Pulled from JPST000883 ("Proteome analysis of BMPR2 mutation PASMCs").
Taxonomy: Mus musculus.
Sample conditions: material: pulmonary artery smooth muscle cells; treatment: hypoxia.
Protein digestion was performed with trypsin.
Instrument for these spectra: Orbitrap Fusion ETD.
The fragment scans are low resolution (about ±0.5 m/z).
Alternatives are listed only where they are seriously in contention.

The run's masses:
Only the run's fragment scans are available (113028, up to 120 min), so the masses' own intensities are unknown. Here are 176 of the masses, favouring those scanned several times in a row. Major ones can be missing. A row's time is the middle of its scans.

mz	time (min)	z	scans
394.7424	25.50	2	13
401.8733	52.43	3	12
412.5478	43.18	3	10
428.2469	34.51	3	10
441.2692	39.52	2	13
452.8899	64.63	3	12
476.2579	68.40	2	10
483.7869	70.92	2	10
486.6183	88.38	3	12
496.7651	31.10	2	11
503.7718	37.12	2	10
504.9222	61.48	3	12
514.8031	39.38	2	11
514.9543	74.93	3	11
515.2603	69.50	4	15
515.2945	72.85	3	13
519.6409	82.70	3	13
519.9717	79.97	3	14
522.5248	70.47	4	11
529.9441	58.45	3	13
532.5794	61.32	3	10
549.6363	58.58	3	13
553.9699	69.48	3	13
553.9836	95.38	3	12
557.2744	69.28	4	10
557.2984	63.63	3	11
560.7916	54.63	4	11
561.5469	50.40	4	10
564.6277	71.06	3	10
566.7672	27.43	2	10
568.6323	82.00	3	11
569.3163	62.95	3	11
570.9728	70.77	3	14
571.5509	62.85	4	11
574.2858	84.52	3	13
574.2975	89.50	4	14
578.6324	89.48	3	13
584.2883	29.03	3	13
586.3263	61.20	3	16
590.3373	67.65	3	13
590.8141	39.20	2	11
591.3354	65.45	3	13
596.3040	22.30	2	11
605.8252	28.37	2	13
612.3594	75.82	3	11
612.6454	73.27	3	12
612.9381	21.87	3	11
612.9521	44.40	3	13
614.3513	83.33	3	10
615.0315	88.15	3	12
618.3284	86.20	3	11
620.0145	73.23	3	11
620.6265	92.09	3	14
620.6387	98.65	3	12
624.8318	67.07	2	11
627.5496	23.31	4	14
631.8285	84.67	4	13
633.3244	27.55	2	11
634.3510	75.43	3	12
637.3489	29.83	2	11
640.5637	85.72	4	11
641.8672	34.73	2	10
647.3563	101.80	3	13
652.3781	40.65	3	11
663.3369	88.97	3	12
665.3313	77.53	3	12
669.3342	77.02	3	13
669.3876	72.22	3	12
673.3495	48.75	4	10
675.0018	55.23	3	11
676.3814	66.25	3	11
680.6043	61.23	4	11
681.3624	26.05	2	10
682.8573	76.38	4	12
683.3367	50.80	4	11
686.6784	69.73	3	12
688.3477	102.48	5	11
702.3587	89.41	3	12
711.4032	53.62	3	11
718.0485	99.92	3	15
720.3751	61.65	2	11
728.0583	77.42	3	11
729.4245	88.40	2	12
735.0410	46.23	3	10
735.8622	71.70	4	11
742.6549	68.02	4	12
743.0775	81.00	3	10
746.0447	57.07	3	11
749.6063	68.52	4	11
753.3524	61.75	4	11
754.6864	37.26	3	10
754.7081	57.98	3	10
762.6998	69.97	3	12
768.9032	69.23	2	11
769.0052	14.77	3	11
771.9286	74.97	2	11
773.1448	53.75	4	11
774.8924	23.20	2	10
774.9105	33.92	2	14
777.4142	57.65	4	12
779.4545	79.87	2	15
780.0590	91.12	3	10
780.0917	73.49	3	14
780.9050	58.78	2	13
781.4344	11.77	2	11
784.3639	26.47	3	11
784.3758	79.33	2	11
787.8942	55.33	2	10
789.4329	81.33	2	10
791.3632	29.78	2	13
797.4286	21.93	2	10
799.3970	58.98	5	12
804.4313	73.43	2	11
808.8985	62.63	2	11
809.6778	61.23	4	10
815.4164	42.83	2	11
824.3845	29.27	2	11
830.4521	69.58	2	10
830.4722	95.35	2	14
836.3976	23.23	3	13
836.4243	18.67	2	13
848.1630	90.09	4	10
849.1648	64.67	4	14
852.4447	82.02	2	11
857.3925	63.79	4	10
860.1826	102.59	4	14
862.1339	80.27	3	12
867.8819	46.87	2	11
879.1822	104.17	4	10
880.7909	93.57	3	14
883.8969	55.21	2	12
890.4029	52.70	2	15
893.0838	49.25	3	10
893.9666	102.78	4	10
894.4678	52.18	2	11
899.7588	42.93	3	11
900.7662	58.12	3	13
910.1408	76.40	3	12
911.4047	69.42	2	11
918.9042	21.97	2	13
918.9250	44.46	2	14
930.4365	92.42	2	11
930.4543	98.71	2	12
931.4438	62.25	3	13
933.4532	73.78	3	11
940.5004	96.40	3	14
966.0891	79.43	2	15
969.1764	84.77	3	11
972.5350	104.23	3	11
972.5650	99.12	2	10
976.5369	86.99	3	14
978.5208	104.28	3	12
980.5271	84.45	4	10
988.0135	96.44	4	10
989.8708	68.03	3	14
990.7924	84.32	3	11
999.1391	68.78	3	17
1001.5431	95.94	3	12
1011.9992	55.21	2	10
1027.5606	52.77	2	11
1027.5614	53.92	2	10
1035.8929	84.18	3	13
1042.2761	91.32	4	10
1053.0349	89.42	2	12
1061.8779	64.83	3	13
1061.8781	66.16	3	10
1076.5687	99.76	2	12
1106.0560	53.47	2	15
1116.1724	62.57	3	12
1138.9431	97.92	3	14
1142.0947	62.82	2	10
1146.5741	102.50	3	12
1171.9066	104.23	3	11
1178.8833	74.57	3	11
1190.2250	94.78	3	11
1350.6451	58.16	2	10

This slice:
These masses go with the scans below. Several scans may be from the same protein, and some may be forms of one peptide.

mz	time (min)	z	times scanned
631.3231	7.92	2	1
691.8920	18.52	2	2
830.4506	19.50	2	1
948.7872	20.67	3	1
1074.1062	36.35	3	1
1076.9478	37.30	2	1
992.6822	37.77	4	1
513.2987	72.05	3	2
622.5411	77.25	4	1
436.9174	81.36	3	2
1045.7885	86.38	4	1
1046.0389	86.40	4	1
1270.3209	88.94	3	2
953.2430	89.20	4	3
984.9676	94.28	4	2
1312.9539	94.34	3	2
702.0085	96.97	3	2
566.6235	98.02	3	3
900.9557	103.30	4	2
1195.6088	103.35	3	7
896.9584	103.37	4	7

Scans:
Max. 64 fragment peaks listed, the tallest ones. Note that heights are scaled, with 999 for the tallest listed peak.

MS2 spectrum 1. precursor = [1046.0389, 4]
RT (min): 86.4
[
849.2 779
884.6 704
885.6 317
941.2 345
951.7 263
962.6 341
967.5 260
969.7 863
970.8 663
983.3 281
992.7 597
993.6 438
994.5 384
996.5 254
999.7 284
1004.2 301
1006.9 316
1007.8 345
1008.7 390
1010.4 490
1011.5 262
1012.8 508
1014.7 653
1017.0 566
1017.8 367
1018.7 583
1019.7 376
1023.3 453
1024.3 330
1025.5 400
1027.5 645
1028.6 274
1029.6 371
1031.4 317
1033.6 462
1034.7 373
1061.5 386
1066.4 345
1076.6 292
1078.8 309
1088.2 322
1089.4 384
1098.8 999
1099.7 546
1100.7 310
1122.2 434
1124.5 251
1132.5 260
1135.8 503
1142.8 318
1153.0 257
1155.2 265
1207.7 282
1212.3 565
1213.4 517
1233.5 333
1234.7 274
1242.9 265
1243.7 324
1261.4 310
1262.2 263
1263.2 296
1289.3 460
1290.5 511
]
Proposed peptide: VAADTFTALKNPNAMLVNLEEGLAPTYQDVLYQAKQDK via the M+1 peak, 0.85
Source protein: Ras GTPase-activating-like protein IQGAP1 (Iqgap1, Q9JKF1)
Assignments: 1018.7 [b10], 1019.7 [b10 M+1], 1098.8 [y19²⁺], 1122.2 [b21²⁺], 1132.5 [b11], 1155.2 [y20²⁺], 1207.7 [y10], 1212.3 [y21²⁺], 1242.9 [b24²⁺]

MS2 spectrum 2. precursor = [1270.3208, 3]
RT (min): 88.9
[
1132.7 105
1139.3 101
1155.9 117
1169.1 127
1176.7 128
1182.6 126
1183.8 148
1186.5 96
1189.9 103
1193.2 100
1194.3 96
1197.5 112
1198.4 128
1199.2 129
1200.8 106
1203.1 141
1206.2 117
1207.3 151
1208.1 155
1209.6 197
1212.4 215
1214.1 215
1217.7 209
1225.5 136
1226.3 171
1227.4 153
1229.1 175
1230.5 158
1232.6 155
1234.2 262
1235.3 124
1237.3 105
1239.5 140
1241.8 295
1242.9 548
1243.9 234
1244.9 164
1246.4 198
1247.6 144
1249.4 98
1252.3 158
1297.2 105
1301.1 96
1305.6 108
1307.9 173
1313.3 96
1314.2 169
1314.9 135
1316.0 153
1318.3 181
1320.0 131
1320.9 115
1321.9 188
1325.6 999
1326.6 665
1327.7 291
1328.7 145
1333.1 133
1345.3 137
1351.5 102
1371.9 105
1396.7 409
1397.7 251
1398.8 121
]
Proposed peptide: VAADTFTALKNPNAMLVNLEEGLAPTYQDVLYQAK, 0.60
Source protein: Ras GTPase-activating-like protein IQGAP1 (Iqgap1, Q9JKF1), if the peptide is right
Assignments: 1132.7 [b11 or y20²⁺], 1242.9 [b24²⁺], 1325.6 [y11], 1326.6 [y11 M+1], 1396.7 [y12], 1397.7 [y12 M+1]

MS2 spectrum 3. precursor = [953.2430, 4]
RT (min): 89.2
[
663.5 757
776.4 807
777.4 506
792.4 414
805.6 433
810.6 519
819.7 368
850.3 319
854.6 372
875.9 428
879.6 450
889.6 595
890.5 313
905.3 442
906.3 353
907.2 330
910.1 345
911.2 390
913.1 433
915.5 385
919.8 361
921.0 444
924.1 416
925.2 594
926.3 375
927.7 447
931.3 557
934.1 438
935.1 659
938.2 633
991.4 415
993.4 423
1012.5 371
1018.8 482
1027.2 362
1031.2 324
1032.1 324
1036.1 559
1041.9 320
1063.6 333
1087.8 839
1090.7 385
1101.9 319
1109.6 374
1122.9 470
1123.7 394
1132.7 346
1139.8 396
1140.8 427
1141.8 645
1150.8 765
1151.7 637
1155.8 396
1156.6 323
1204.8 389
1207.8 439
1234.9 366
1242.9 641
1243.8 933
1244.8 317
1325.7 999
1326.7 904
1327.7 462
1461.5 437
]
Proposed peptide: VAADTFTALKNPNAMLVNLEEGLAPTYQDVLYQAK via the M+1 peak, 0.55
Source protein: Ras GTPase-activating-like protein IQGAP1 (Iqgap1, Q9JKF1), if the peptide is right
Assignments: 879.6 [b17²⁺], 993.4 [b19²⁺], 1132.7 [b11 or y20²⁺], 1150.8 [b22²⁺], 1242.9 [b24²⁺], 1325.7 [y11], 1326.7 [y11 M+1]

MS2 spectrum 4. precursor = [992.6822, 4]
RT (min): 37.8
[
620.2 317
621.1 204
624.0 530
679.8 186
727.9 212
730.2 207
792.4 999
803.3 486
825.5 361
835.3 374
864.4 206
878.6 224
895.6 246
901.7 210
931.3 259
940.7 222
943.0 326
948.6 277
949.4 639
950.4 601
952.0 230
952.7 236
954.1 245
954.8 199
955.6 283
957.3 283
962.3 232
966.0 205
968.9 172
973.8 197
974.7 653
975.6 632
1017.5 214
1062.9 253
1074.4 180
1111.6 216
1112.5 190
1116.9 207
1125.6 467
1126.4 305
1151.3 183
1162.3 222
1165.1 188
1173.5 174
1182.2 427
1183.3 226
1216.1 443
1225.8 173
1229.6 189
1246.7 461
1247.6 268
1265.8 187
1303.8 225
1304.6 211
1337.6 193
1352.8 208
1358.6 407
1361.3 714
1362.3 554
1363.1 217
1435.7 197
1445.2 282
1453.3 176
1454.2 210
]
Proposed peptide: SQNTNMSDSGC(+57.02)RDPVGDSQNVLENDPSINSQTQDTR via the M+1 peak, 0.70 / SQNTNMSDSGC(+57.02)RDPVGDSQNVLENDPSIN(+0.98)SQTQDTR, 0.05 / SQNTNMSDSGC(+57.02)RDPVGDSQNVLEN(+0.98)DPSINSQTQDTR, 0.05
Source protein: Torsin-1A-interacting protein 2 (Tor1aip2, Q8BYU6), if the peptide is right
Assignments for the leading candidate: 620.2 [y5], 624.0 [y11²⁺], 730.2 [y6-H2O], 825.5 [b15²⁺], 835.3 [y7], 931.3 [y8-H2O], 949.4 [y8], 954.8 [b18²⁺], 966.0 [y17²⁺], 1125.6 [b21²⁺], 1182.2 [b22²⁺ or b11], 1246.7 [b23²⁺ or y11], 1303.8 [b24²⁺], 1361.3 [b25²⁺ or y12], 1453.3 [b13 or b27²⁺]

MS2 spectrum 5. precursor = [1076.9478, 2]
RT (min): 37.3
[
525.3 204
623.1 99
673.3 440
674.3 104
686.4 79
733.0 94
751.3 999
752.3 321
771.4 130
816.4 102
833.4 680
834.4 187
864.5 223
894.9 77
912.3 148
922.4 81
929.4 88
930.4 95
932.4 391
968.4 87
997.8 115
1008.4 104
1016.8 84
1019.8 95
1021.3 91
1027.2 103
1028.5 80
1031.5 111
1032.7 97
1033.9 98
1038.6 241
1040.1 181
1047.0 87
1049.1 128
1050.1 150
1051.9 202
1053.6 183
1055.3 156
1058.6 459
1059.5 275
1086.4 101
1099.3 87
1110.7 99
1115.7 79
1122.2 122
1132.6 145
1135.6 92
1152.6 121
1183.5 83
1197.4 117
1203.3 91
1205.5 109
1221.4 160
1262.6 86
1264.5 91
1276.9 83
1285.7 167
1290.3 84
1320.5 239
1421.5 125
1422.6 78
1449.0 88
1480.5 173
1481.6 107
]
Proposed peptide: C(+57.02)LDVDEC(+57.02)ETVVC(+57.02)PGENEK, 0.90
Source protein: Protein disulfide isomerase Creld1 (Creld1, Q91XD7)
Assignments: 673.3 [y6], 674.3 [y6 M+1], 833.4 [y7 or y14²⁺], 932.4 [y8], 1021.3 [b8], 1031.5 [y9], 1132.6 [y10], 1221.4 [b10], 1320.5 [b11], 1421.5 [y12], 1422.6 [y12 M+1], 1480.5 [b12], 1481.6 [b12 M+1]

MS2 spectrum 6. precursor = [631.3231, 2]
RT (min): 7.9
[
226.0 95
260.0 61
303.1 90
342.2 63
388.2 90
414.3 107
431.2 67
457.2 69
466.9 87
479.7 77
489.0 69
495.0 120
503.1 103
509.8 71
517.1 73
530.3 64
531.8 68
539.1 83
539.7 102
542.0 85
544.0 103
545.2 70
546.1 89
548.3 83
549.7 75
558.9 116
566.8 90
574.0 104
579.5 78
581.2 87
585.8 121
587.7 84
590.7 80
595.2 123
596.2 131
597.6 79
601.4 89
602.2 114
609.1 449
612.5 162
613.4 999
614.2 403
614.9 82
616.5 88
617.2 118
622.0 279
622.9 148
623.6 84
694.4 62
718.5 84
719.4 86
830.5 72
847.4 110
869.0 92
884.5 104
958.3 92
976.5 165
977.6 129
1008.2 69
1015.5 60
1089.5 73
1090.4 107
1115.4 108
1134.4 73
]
Proposed peptide: TAIEESQAERK, 0.99
Source protein: Prolyl 3-hydroxylase 1 (P3h1, Q3V1T4)
Assignments: 303.1 [y2], 479.7 [y8-H2O²⁺], 489.0 [y8²⁺], 503.1 [y4], 613.4 [b6-H2O or y5-H2O], 718.5 [y6], 847.4 [y7], 976.5 [y8], 977.6 [y8 M+1], 1089.5 [y9], 1115.4 [b10]

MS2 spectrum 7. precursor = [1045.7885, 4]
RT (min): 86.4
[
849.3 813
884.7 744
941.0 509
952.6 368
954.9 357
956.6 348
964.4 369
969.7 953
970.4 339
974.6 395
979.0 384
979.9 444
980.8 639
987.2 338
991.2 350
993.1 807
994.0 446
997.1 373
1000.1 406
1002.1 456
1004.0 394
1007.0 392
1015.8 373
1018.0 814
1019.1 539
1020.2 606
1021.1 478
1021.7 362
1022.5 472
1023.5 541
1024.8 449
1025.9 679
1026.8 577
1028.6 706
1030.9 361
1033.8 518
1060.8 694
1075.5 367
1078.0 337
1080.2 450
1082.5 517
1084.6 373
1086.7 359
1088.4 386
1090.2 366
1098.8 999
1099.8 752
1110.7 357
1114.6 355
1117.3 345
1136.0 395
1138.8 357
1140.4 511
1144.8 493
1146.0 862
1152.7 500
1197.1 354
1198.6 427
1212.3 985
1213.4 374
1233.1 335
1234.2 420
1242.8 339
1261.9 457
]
Proposed peptide: VAADTFTALKNPNAMLVNLEEGLAPTYQDVLYQAKQDK, 0.60
Source protein: Ras GTPase-activating-like protein IQGAP1 (Iqgap1, Q9JKF1), if the peptide is right
Assignments: 993.1 [b19²⁺], 1098.8 [y19²⁺], 1212.3 [y21²⁺], 1242.8 [b24²⁺], 1261.9 [y22²⁺]

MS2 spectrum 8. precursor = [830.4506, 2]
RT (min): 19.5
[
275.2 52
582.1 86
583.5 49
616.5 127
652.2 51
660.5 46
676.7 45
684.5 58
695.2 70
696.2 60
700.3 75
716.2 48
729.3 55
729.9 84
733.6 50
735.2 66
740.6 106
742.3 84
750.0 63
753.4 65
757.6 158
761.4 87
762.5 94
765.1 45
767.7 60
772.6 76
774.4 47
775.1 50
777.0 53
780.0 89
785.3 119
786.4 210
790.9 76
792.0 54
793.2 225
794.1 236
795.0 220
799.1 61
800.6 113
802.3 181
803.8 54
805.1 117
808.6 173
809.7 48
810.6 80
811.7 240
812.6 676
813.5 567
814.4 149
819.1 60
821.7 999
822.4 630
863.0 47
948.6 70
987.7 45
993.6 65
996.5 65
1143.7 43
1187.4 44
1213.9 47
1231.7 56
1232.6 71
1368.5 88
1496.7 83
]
Proposed peptide: QGQDGLLSVKETEKK, 0.90
Source protein: Endoplasmic reticulum resident protein 29 (Erp29, P57759)
Assignments: 275.2 [y2], 582.1 [b6-NH3], 616.5 [y11²⁺ or y5-H2O], 757.6 [b14²⁺ or y14-H2O²⁺], 762.5 [y6], 821.7 [precursor-H2O²⁺], 822.4 [precursor-NH3²⁺], 948.6 [y8], 1213.9 [y11-H2O], 1231.7 [y11], 1368.5 [b13-NH3], 1496.7 [b14-NH3]

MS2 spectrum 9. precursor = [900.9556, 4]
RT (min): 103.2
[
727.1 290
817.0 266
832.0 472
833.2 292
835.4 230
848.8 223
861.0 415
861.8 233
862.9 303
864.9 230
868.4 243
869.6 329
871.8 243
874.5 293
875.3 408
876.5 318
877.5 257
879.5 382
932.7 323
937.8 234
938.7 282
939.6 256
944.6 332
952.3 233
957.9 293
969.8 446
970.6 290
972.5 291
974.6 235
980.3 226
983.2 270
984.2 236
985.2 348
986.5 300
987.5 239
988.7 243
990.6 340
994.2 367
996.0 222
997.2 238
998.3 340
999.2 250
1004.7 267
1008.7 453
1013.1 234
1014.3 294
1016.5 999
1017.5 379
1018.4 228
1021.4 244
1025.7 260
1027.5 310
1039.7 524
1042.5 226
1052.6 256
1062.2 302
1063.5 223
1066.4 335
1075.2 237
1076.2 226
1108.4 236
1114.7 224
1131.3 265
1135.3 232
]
Proposed peptide: AKGGEEPLPEGLFWLLVTGQM(+15.99)PTEEQVSWLSR, 0.90
Source protein: Citrate synthase, mitochondrial (Cs, Q9CZU6)
Assignments: 869.6 [b16²⁺], 875.3 [y7], 879.5 [b9], 932.7 [y16²⁺], 969.8 [b18²⁺], 998.3 [b19²⁺], 1004.7 [y8], 1008.7 [b10], 1062.2 [b20²⁺]

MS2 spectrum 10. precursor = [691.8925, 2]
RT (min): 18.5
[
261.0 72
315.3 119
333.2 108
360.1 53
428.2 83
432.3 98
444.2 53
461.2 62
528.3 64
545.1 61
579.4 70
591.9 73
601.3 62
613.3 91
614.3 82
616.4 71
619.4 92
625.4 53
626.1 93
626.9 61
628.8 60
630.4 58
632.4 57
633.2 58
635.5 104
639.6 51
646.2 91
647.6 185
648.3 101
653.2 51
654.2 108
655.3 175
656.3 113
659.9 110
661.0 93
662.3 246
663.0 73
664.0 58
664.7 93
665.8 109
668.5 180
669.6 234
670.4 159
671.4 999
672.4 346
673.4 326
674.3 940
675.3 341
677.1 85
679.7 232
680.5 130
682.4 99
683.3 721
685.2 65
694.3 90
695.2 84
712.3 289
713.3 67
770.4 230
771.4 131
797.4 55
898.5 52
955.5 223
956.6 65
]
Proposed peptide: LGQEGKVPLQSAR, 0.99
Source protein: Prolyl 3-hydroxylase 1 (P3h1, Q3V1T4)
Assignments: 333.2 [y3], 428.2 [b4], 444.2 [y4-NH3], 461.2 [y4], 613.3 [b6], 635.5 [y12²⁺], 671.4 [y6], 672.4 [y6 M+1], 683.3 [precursor-H2O²⁺], 694.3 [b7-H2O], 712.3 [b7], 713.3 [b7 M+1], 770.4 [y7], 771.4 [y7 M+1], 898.5 [y8], 955.5 [y9], 956.6 [y9 M+1]

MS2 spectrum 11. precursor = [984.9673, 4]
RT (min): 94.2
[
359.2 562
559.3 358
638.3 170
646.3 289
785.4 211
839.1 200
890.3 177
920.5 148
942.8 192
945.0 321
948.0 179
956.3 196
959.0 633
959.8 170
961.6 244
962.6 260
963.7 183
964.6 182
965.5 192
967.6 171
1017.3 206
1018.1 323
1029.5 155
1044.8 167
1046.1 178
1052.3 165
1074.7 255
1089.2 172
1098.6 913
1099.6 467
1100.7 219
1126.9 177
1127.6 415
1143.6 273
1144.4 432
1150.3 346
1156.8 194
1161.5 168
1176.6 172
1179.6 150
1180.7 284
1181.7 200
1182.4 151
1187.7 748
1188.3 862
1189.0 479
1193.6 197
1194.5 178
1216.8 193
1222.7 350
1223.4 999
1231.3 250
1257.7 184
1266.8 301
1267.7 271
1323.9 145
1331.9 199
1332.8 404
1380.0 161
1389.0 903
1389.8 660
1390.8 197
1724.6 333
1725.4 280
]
Proposed peptide: TYLLFFPNDEVMHQNLAYYTAMLGEEEASSISPR, 0.90
Source protein: Prolyl 3-hydroxylase 1 (P3h1, Q3V1T4)
Assignments: 359.2 [y3], 559.3 [y5], 638.3 [b5], 646.3 [y6], 785.4 [b6], 1044.8 [y19²⁺], 1143.6 [y11-H2O or y30-H2O³⁺], 1161.5 [y11], 1180.7 [b19²⁺], 1187.7 [y31³⁺], 1231.3 [b20²⁺], 1257.7 [b21-H2O²⁺ or y12-NH3], 1266.8 [b21²⁺], 1389.0 [b23²⁺]

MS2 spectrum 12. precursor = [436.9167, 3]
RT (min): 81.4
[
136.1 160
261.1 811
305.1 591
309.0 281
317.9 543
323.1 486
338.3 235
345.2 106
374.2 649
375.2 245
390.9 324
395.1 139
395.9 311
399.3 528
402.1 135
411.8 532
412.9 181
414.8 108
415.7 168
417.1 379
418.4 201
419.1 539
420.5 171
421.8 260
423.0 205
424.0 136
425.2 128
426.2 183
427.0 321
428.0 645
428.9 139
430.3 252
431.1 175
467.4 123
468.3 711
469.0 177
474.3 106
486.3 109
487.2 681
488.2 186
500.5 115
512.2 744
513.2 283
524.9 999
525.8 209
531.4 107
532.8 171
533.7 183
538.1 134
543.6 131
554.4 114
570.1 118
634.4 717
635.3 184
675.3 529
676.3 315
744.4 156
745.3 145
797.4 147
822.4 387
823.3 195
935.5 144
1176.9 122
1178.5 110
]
Proposed peptide: IMAPVYFILGGK, 0.99
Source protein: Acid ceramidase (Asah1, Q9WV54)
Assignments: 136.1 [immonium Y], 261.1 [y3], 317.9 [y6²⁺], 338.3 [b6²⁺], 374.2 [y4], 395.1 [b4-H2O], 399.3 [y7²⁺], 411.8 [b7²⁺], 468.3 [b8²⁺], 487.2 [y5], 488.2 [y5 M+1], 512.2 [b5], 513.2 [b5 M+1], 524.9 [b9²⁺], 532.8 [y10²⁺], 634.4 [y6], 635.3 [y6 M+1], 675.3 [b6], 797.4 [y7], 822.4 [b7], 823.3 [b7 M+1], 935.5 [b8]

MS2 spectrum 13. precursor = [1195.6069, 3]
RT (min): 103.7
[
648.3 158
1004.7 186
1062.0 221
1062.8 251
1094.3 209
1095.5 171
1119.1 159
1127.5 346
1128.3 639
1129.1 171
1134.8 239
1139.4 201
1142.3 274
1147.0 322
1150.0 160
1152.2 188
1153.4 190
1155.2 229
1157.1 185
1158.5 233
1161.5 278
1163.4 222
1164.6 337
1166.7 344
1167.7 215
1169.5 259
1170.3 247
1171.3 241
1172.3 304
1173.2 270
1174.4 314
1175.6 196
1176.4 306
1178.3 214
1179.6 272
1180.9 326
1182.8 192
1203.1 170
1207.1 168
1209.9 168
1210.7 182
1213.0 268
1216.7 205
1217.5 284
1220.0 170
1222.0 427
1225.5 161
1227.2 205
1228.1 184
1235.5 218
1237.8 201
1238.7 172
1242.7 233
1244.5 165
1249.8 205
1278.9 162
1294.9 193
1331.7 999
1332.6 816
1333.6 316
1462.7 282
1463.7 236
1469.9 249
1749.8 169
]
Proposed peptide: AKGGEEPLPEGLFWLLVTGQMPTEEQVSWLSR, 0.60
Source protein: Citrate synthase, mitochondrial (Cs, Q9CZU6), if the peptide is right
Assignments: 648.3 [y5], 1004.7 [y8], 1062.0 [b20²⁺], 1127.5 [b21²⁺], 1172.3 [y31³⁺], 1176.4 [b22²⁺], 1217.5 [y10-NH3 or b23-H2O²⁺], 1331.7 [y11], 1332.6 [y11 M+1], 1462.7 [y12], 1463.7 [y12 M+1]

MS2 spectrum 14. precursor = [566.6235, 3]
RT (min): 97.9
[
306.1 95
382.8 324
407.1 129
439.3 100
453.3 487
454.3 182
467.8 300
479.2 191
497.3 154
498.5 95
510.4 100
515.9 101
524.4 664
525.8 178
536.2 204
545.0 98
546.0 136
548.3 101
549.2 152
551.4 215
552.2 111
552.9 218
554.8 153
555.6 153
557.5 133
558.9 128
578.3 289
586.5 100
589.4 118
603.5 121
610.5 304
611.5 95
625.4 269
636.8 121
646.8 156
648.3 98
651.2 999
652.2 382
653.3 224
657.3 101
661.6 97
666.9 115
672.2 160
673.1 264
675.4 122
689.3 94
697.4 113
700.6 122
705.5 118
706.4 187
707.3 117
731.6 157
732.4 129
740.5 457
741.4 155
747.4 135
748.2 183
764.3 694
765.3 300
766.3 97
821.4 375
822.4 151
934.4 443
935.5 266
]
Proposed peptide: AFFLVQDIIDETMR, 0.99
Source protein: Macrophage colony-stimulating factor 1 (Csf1, P07141)
Assignments: 306.1 [y2], 382.8 [y6²⁺], 407.1 [y3], 439.3 [y7²⁺], 467.8 [b8²⁺], 479.2 [b4], 524.4 [b9²⁺], 536.2 [y4], 578.3 [b5], 610.5 [y10²⁺], 651.2 [y5], 652.2 [y5 M+1], 666.9 [y11²⁺], 689.3 [b6-NH3], 706.4 [b6], 740.5 [y12²⁺], 764.3 [y6], 765.3 [y6 M+1], 821.4 [b7], 822.4 [b7 M+1], 934.4 [b8], 935.5 [b8 M+1]

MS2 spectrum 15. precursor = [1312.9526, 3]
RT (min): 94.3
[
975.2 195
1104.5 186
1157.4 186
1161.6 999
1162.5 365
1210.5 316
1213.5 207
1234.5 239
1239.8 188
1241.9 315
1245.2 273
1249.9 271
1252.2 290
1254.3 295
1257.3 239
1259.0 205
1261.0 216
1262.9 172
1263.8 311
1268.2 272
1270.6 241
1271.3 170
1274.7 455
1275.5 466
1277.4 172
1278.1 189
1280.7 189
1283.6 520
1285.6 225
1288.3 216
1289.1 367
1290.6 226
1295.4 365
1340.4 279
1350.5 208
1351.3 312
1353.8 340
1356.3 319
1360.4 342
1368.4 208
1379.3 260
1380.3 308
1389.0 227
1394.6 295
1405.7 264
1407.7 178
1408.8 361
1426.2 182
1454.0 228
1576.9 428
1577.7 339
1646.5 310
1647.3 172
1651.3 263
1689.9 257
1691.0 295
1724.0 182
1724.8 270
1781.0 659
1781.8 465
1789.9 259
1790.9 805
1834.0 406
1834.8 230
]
Proposed peptide: TYLLFFPNDEVMHQNLAYYTAMLGEEEASSISPR, 0.90
Source protein: Prolyl 3-hydroxylase 1 (P3h1, Q3V1T4)
Assignments: 1104.5 [y10], 1161.6 [y11], 1162.5 [y11 M+1], 1234.5 [y22²⁺], 1274.7 [y12], 1389.0 [b23²⁺], 1405.7 [y13], 1576.9 [y28²⁺], 1646.5 [b28²⁺], 1689.9 [b29²⁺], 1724.0 [y30²⁺], 1789.9 [b31²⁺]

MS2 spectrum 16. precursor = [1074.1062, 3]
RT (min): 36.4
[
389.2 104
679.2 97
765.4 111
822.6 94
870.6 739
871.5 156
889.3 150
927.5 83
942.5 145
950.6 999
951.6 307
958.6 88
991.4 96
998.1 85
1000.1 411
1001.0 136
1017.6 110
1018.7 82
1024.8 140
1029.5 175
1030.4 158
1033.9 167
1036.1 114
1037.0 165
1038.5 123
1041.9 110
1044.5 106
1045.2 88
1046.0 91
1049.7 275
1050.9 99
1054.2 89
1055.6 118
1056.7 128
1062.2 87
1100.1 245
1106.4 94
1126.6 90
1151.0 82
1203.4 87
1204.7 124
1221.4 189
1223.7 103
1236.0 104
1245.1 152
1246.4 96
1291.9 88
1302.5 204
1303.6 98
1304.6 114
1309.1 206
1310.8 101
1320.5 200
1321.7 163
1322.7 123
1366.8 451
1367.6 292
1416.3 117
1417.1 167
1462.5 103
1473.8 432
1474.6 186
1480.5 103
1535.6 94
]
Proposed peptide: C(+57.02)LDVDEC(+57.02)ETVVC(+57.02)PGENEKC(+57.02)ENTEGGYR via the M+1 peak, 0.90
Source protein: Protein disulfide isomerase Creld1 (Creld1, Q91XD7)
Assignments: 389.2 [b3], 870.6 [y15²⁺], 950.6 [y16²⁺], 1000.1 [y17²⁺], 1049.7 [y18²⁺], 1100.1 [y19²⁺], 1203.4 [b10-H2O or b20-H2O²⁺], 1221.4 [b10], 1302.5 [b11-H2O], 1303.6 [b11-H2O M+1], 1309.1 [y22²⁺], 1320.5 [b11], 1321.7 [b11 M+1], 1366.8 [y23²⁺], 1416.3 [y24²⁺], 1462.5 [b12-H2O], 1473.8 [y25²⁺], 1480.5 [b12]

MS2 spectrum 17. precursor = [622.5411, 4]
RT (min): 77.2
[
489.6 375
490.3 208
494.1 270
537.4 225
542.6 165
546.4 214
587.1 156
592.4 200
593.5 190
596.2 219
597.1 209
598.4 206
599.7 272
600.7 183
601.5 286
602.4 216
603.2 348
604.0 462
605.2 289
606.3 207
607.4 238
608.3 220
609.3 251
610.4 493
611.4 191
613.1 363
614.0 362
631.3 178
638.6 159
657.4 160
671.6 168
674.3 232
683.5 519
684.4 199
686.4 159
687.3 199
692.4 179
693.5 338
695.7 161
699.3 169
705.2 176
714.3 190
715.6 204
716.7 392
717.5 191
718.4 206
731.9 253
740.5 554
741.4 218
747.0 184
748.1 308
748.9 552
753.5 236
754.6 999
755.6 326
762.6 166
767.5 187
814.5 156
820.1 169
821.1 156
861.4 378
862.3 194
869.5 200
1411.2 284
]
Proposed peptide: LLLAGYDDFNC(+57.02)NIWDAMKGDR, 0.99
Source protein: Guanine nucleotide-binding protein G(I)/G(S)/G(T) subunit beta-2 (Gnb2, P62880)
Assignments: 494.1 [y12³⁺], 546.4 [y9²⁺], 603.2 [y10²⁺], 631.3 [b6], 674.3 [y16³⁺ or y11-H2O²⁺], 683.5 [y11²⁺], 716.7 [y18³⁺], 740.5 [y12²⁺], 754.6 [y19³⁺], 861.4 [b8], 862.3 [b8 M+1]

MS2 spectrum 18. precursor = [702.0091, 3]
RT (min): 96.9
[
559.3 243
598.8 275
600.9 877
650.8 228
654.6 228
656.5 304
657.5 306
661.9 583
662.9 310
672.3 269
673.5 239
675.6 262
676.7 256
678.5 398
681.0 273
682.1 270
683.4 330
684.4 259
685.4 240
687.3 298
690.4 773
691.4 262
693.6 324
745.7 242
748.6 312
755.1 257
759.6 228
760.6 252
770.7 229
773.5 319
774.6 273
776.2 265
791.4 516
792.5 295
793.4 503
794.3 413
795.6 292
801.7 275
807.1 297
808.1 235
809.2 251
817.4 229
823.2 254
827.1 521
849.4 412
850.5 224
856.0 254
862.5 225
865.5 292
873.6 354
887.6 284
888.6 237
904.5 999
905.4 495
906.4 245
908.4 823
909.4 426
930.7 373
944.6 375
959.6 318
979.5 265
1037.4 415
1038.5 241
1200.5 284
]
Proposed peptide: AKYWELIYEDCMDLIAK, 0.99
Source protein: Citrate synthase, mitochondrial (Cs, Q9CZU6)
Assignments: 559.3 [y5], 598.8 [b9²⁺], 600.9 [y10²⁺], 656.5 [b10²⁺], 657.5 [y11²⁺], 678.5 [b5 or y16³⁺], 690.4 [y6], 691.4 [y6 M+1], 773.5 [b12²⁺], 791.4 [b6], 792.5 [b6 M+1], 793.4 [y7], 887.6 [b14²⁺ or b7-NH3], 904.5 [b7], 905.4 [b7 M+1], 908.4 [y8], 909.4 [y8 M+1], 979.5 [b16²⁺], 1037.4 [y9], 1038.5 [y9 M+1], 1200.5 [y10]

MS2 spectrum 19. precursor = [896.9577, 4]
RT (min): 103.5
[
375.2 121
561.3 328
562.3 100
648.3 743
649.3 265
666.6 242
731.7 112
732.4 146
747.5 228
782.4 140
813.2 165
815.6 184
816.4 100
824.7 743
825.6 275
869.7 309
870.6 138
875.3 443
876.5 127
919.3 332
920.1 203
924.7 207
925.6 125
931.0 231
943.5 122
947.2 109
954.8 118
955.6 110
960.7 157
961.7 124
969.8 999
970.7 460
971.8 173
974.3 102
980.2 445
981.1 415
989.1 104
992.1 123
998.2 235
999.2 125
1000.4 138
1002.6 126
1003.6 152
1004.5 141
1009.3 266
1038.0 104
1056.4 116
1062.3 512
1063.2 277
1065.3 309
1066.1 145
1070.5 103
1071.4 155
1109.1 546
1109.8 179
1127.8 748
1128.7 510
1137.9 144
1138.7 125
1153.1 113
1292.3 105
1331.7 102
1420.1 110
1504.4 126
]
Against scan 9, the neutral mass is about 15.99 Da lighter. Recurring here: scan 9's b16²⁺, b18²⁺, b19²⁺, b20²⁺ and y7. Moved by the same mass, divided by the ion's charge: scan 9's y16²⁺ to 924.7.
Proposed peptide: AKGGEEPLPEGLFWLLVTGQMPTEEQVSWLSR, 0.99
Source protein: Citrate synthase, mitochondrial (Cs, Q9CZU6)
Assignments: 375.2 [y3], 561.3 [y4], 562.3 [y4 M+1], 648.3 [y5], 649.3 [y5 M+1], 666.6 [y11²⁺], 747.5 [y6], 782.4 [b8], 813.2 [b15²⁺], 824.7 [y14²⁺], 869.7 [b16²⁺], 875.3 [y7], 919.3 [b17²⁺], 924.7 [y16²⁺], 960.7 [b18-H2O²⁺], 969.8 [b18²⁺], 989.1 [b19-H2O²⁺], 998.2 [b19²⁺], 1038.0 [y18²⁺], 1062.3 [b20²⁺], 1065.3 [b11], 1127.8 [b21²⁺], 1331.7 [y11], 1420.1 [b26²⁺]

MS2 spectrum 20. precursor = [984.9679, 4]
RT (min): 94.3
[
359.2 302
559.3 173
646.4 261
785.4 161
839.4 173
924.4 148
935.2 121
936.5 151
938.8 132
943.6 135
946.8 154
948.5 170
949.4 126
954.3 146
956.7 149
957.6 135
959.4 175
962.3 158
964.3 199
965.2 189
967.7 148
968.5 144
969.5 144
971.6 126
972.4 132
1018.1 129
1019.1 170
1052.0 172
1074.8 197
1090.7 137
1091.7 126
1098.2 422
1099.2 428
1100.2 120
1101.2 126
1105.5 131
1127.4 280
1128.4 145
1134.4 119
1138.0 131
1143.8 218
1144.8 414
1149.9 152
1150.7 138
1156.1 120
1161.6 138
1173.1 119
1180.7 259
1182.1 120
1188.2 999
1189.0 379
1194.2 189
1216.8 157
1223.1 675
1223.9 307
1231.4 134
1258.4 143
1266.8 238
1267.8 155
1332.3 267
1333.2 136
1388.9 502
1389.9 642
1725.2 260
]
The same precursor as scan 11 and at about the same time. Recurring here: that scan's b19²⁺, b20²⁺, b21²⁺, b23²⁺, y3, y5, y6 and y11.
Proposed peptide: TYLLFFPNDEVMHQNLAYYTAMLGEEEASSISPR, 0.90
Source protein: Prolyl 3-hydroxylase 1 (P3h1, Q3V1T4)
Assignments: 359.2 [y3], 559.3 [y5], 646.4 [y6], 785.4 [b6], 943.6 [y17-H2O²⁺], 1099.2 [b18²⁺], 1149.9 [y30³⁺], 1161.6 [y11], 1180.7 [b19²⁺], 1231.4 [b20²⁺], 1266.8 [b21²⁺], 1332.3 [b22²⁺], 1388.9 [b23²⁺]

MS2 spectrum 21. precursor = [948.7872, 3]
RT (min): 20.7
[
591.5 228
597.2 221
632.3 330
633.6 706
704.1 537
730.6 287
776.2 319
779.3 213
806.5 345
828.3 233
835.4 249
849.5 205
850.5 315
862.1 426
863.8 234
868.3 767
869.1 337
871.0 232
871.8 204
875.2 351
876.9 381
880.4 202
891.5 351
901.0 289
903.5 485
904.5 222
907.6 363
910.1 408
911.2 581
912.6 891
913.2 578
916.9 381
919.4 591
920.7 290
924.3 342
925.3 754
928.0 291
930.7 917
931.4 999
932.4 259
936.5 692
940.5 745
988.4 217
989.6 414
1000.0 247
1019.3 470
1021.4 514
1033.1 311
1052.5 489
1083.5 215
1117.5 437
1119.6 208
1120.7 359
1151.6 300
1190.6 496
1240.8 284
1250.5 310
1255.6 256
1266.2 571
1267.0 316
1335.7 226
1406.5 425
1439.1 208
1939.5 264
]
Proposed peptide: ISEIPNRDGHATDEEKLASTSSC(+57.02)AQK, 0.90
Source protein: Transforming acidic coiled-coil-containing protein 1 (Tacc1, Q6Y685)
Assignments: 704.1 [b13²⁺], 863.8 [y16²⁺], 868.3 [y8], 869.1 [y8 M+1], 911.2 [y25³⁺], 925.3 [b8], 1052.5 [y10], 1083.5 [b20²⁺], 1119.6 [b10], 1190.6 [b11], 1250.5 [b23²⁺], 1406.5 [b13]

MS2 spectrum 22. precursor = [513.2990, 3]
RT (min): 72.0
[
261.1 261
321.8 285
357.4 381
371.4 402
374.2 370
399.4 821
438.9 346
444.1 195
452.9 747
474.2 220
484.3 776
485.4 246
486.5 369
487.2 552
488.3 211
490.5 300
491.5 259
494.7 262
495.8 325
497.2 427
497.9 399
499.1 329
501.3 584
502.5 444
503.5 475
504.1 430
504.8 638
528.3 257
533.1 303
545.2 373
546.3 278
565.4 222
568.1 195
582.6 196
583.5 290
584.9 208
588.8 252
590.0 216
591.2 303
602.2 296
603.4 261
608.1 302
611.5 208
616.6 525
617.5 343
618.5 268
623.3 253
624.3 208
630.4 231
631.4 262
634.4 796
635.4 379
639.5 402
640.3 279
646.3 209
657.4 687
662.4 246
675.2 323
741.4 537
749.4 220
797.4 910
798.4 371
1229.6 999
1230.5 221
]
Against scan 12, this peptide measures about 229.15 Da heavier. The peaks in common include scan 12's y3, y4, y5, y6, y7, y7²⁺ and y10²⁺. Shifted by that mass, divided by the ion's charge: scan 12's b5 to 741.4 (b7 here), b6²⁺ to 452.9 (b8²⁺ here), b9²⁺ to 639.5 (b11²⁺ here).
Proposed peptide: TKIMAPVYFILGGK, 0.99
Source protein: Acid ceramidase (Asah1, Q9WV54)
Assignments: 261.1 [y3], 321.8 [b6²⁺], 371.4 [b7²⁺], 374.2 [y4], 399.4 [y7²⁺], 452.9 [b8²⁺], 474.2 [b4], 487.2 [y5], 488.3 [y5 M+1], 497.2 [y9²⁺], 528.3 [b5-NH3], 533.1 [y10²⁺], 545.2 [b5], 630.4 [b11-H2O²⁺], 634.4 [y6], 635.4 [y6 M+1], 639.5 [b11²⁺], 741.4 [b7], 797.4 [y7], 798.4 [y7 M+1]

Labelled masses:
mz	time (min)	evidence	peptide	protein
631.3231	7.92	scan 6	TAIEESQAERK	P3h1
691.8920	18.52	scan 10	LGQEGKVPLQSAR	P3h1
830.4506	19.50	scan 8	QGQDGLLSVKETEKK	Erp29
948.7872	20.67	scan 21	ISEIPNRDGHATDEEKLASTSSC(+57.02)AQK	Tacc1
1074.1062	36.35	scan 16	C(+57.02)LDVDEC(+57.02)ETVVC(+57.02)PGENEKC(+57.02)ENTEGGYR via the M+1 peak	Creld1
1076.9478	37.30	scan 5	C(+57.02)LDVDEC(+57.02)ETVVC(+57.02)PGENEK	Creld1
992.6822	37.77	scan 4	SQNTNMSDSGC(+57.02)RDPVGDSQNVLENDPSINSQTQDTR via the M+1 peak (uncertain)	Tor1aip2, if the peptide is right
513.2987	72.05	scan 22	TKIMAPVYFILGGK	Asah1
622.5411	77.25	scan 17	LLLAGYDDFNC(+57.02)NIWDAMKGDR	Gnb2
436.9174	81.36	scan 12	IMAPVYFILGGK	Asah1
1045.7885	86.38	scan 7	VAADTFTALKNPNAMLVNLEEGLAPTYQDVLYQAKQDK (uncertain)	Iqgap1, if the peptide is right
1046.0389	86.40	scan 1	VAADTFTALKNPNAMLVNLEEGLAPTYQDVLYQAKQDK via the M+1 peak	Iqgap1
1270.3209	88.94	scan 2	VAADTFTALKNPNAMLVNLEEGLAPTYQDVLYQAK (uncertain)	Iqgap1, if the peptide is right
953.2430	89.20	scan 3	VAADTFTALKNPNAMLVNLEEGLAPTYQDVLYQAK via the M+1 peak (uncertain)	Iqgap1, if the peptide is right
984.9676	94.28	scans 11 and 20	TYLLFFPNDEVMHQNLAYYTAMLGEEEASSISPR	P3h1
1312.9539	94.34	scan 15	TYLLFFPNDEVMHQNLAYYTAMLGEEEASSISPR	P3h1
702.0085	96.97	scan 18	AKYWELIYEDCMDLIAK	Cs
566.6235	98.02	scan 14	AFFLVQDIIDETMR	Csf1
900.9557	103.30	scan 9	AKGGEEPLPEGLFWLLVTGQM(+15.99)PTEEQVSWLSR	Cs
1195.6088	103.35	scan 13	AKGGEEPLPEGLFWLLVTGQMPTEEQVSWLSR (uncertain)	Cs, if the peptide is right
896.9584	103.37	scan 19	AKGGEEPLPEGLFWLLVTGQMPTEEQVSWLSR	Cs

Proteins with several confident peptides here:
- Scans 5 and 16: 2 peptides of Protein disulfide isomerase Creld1 (Creld1, Q91XD7). These scans cover residues 303-329 of its 420 residues.
- Scans 6, 10, 11, 15 and 20: 3 peptides of Prolyl 3-hydroxylase 1 (P3h1, Q3V1T4). These scans cover residues 329-362, 527-539 and 573-583 of its 739 residues.
- Scans 9, 18 and 19: 2 peptides of Citrate synthase, mitochondrial (Cs, Q9CZU6). These scans cover residues 108-139 and 192-208 of its 464 residues. Scan 13 may belong here too.
- Scans 12 and 22: 2 peptides of Acid ceramidase (Asah1, Q9WV54). These scans cover residues 272-285 of its 394 residues.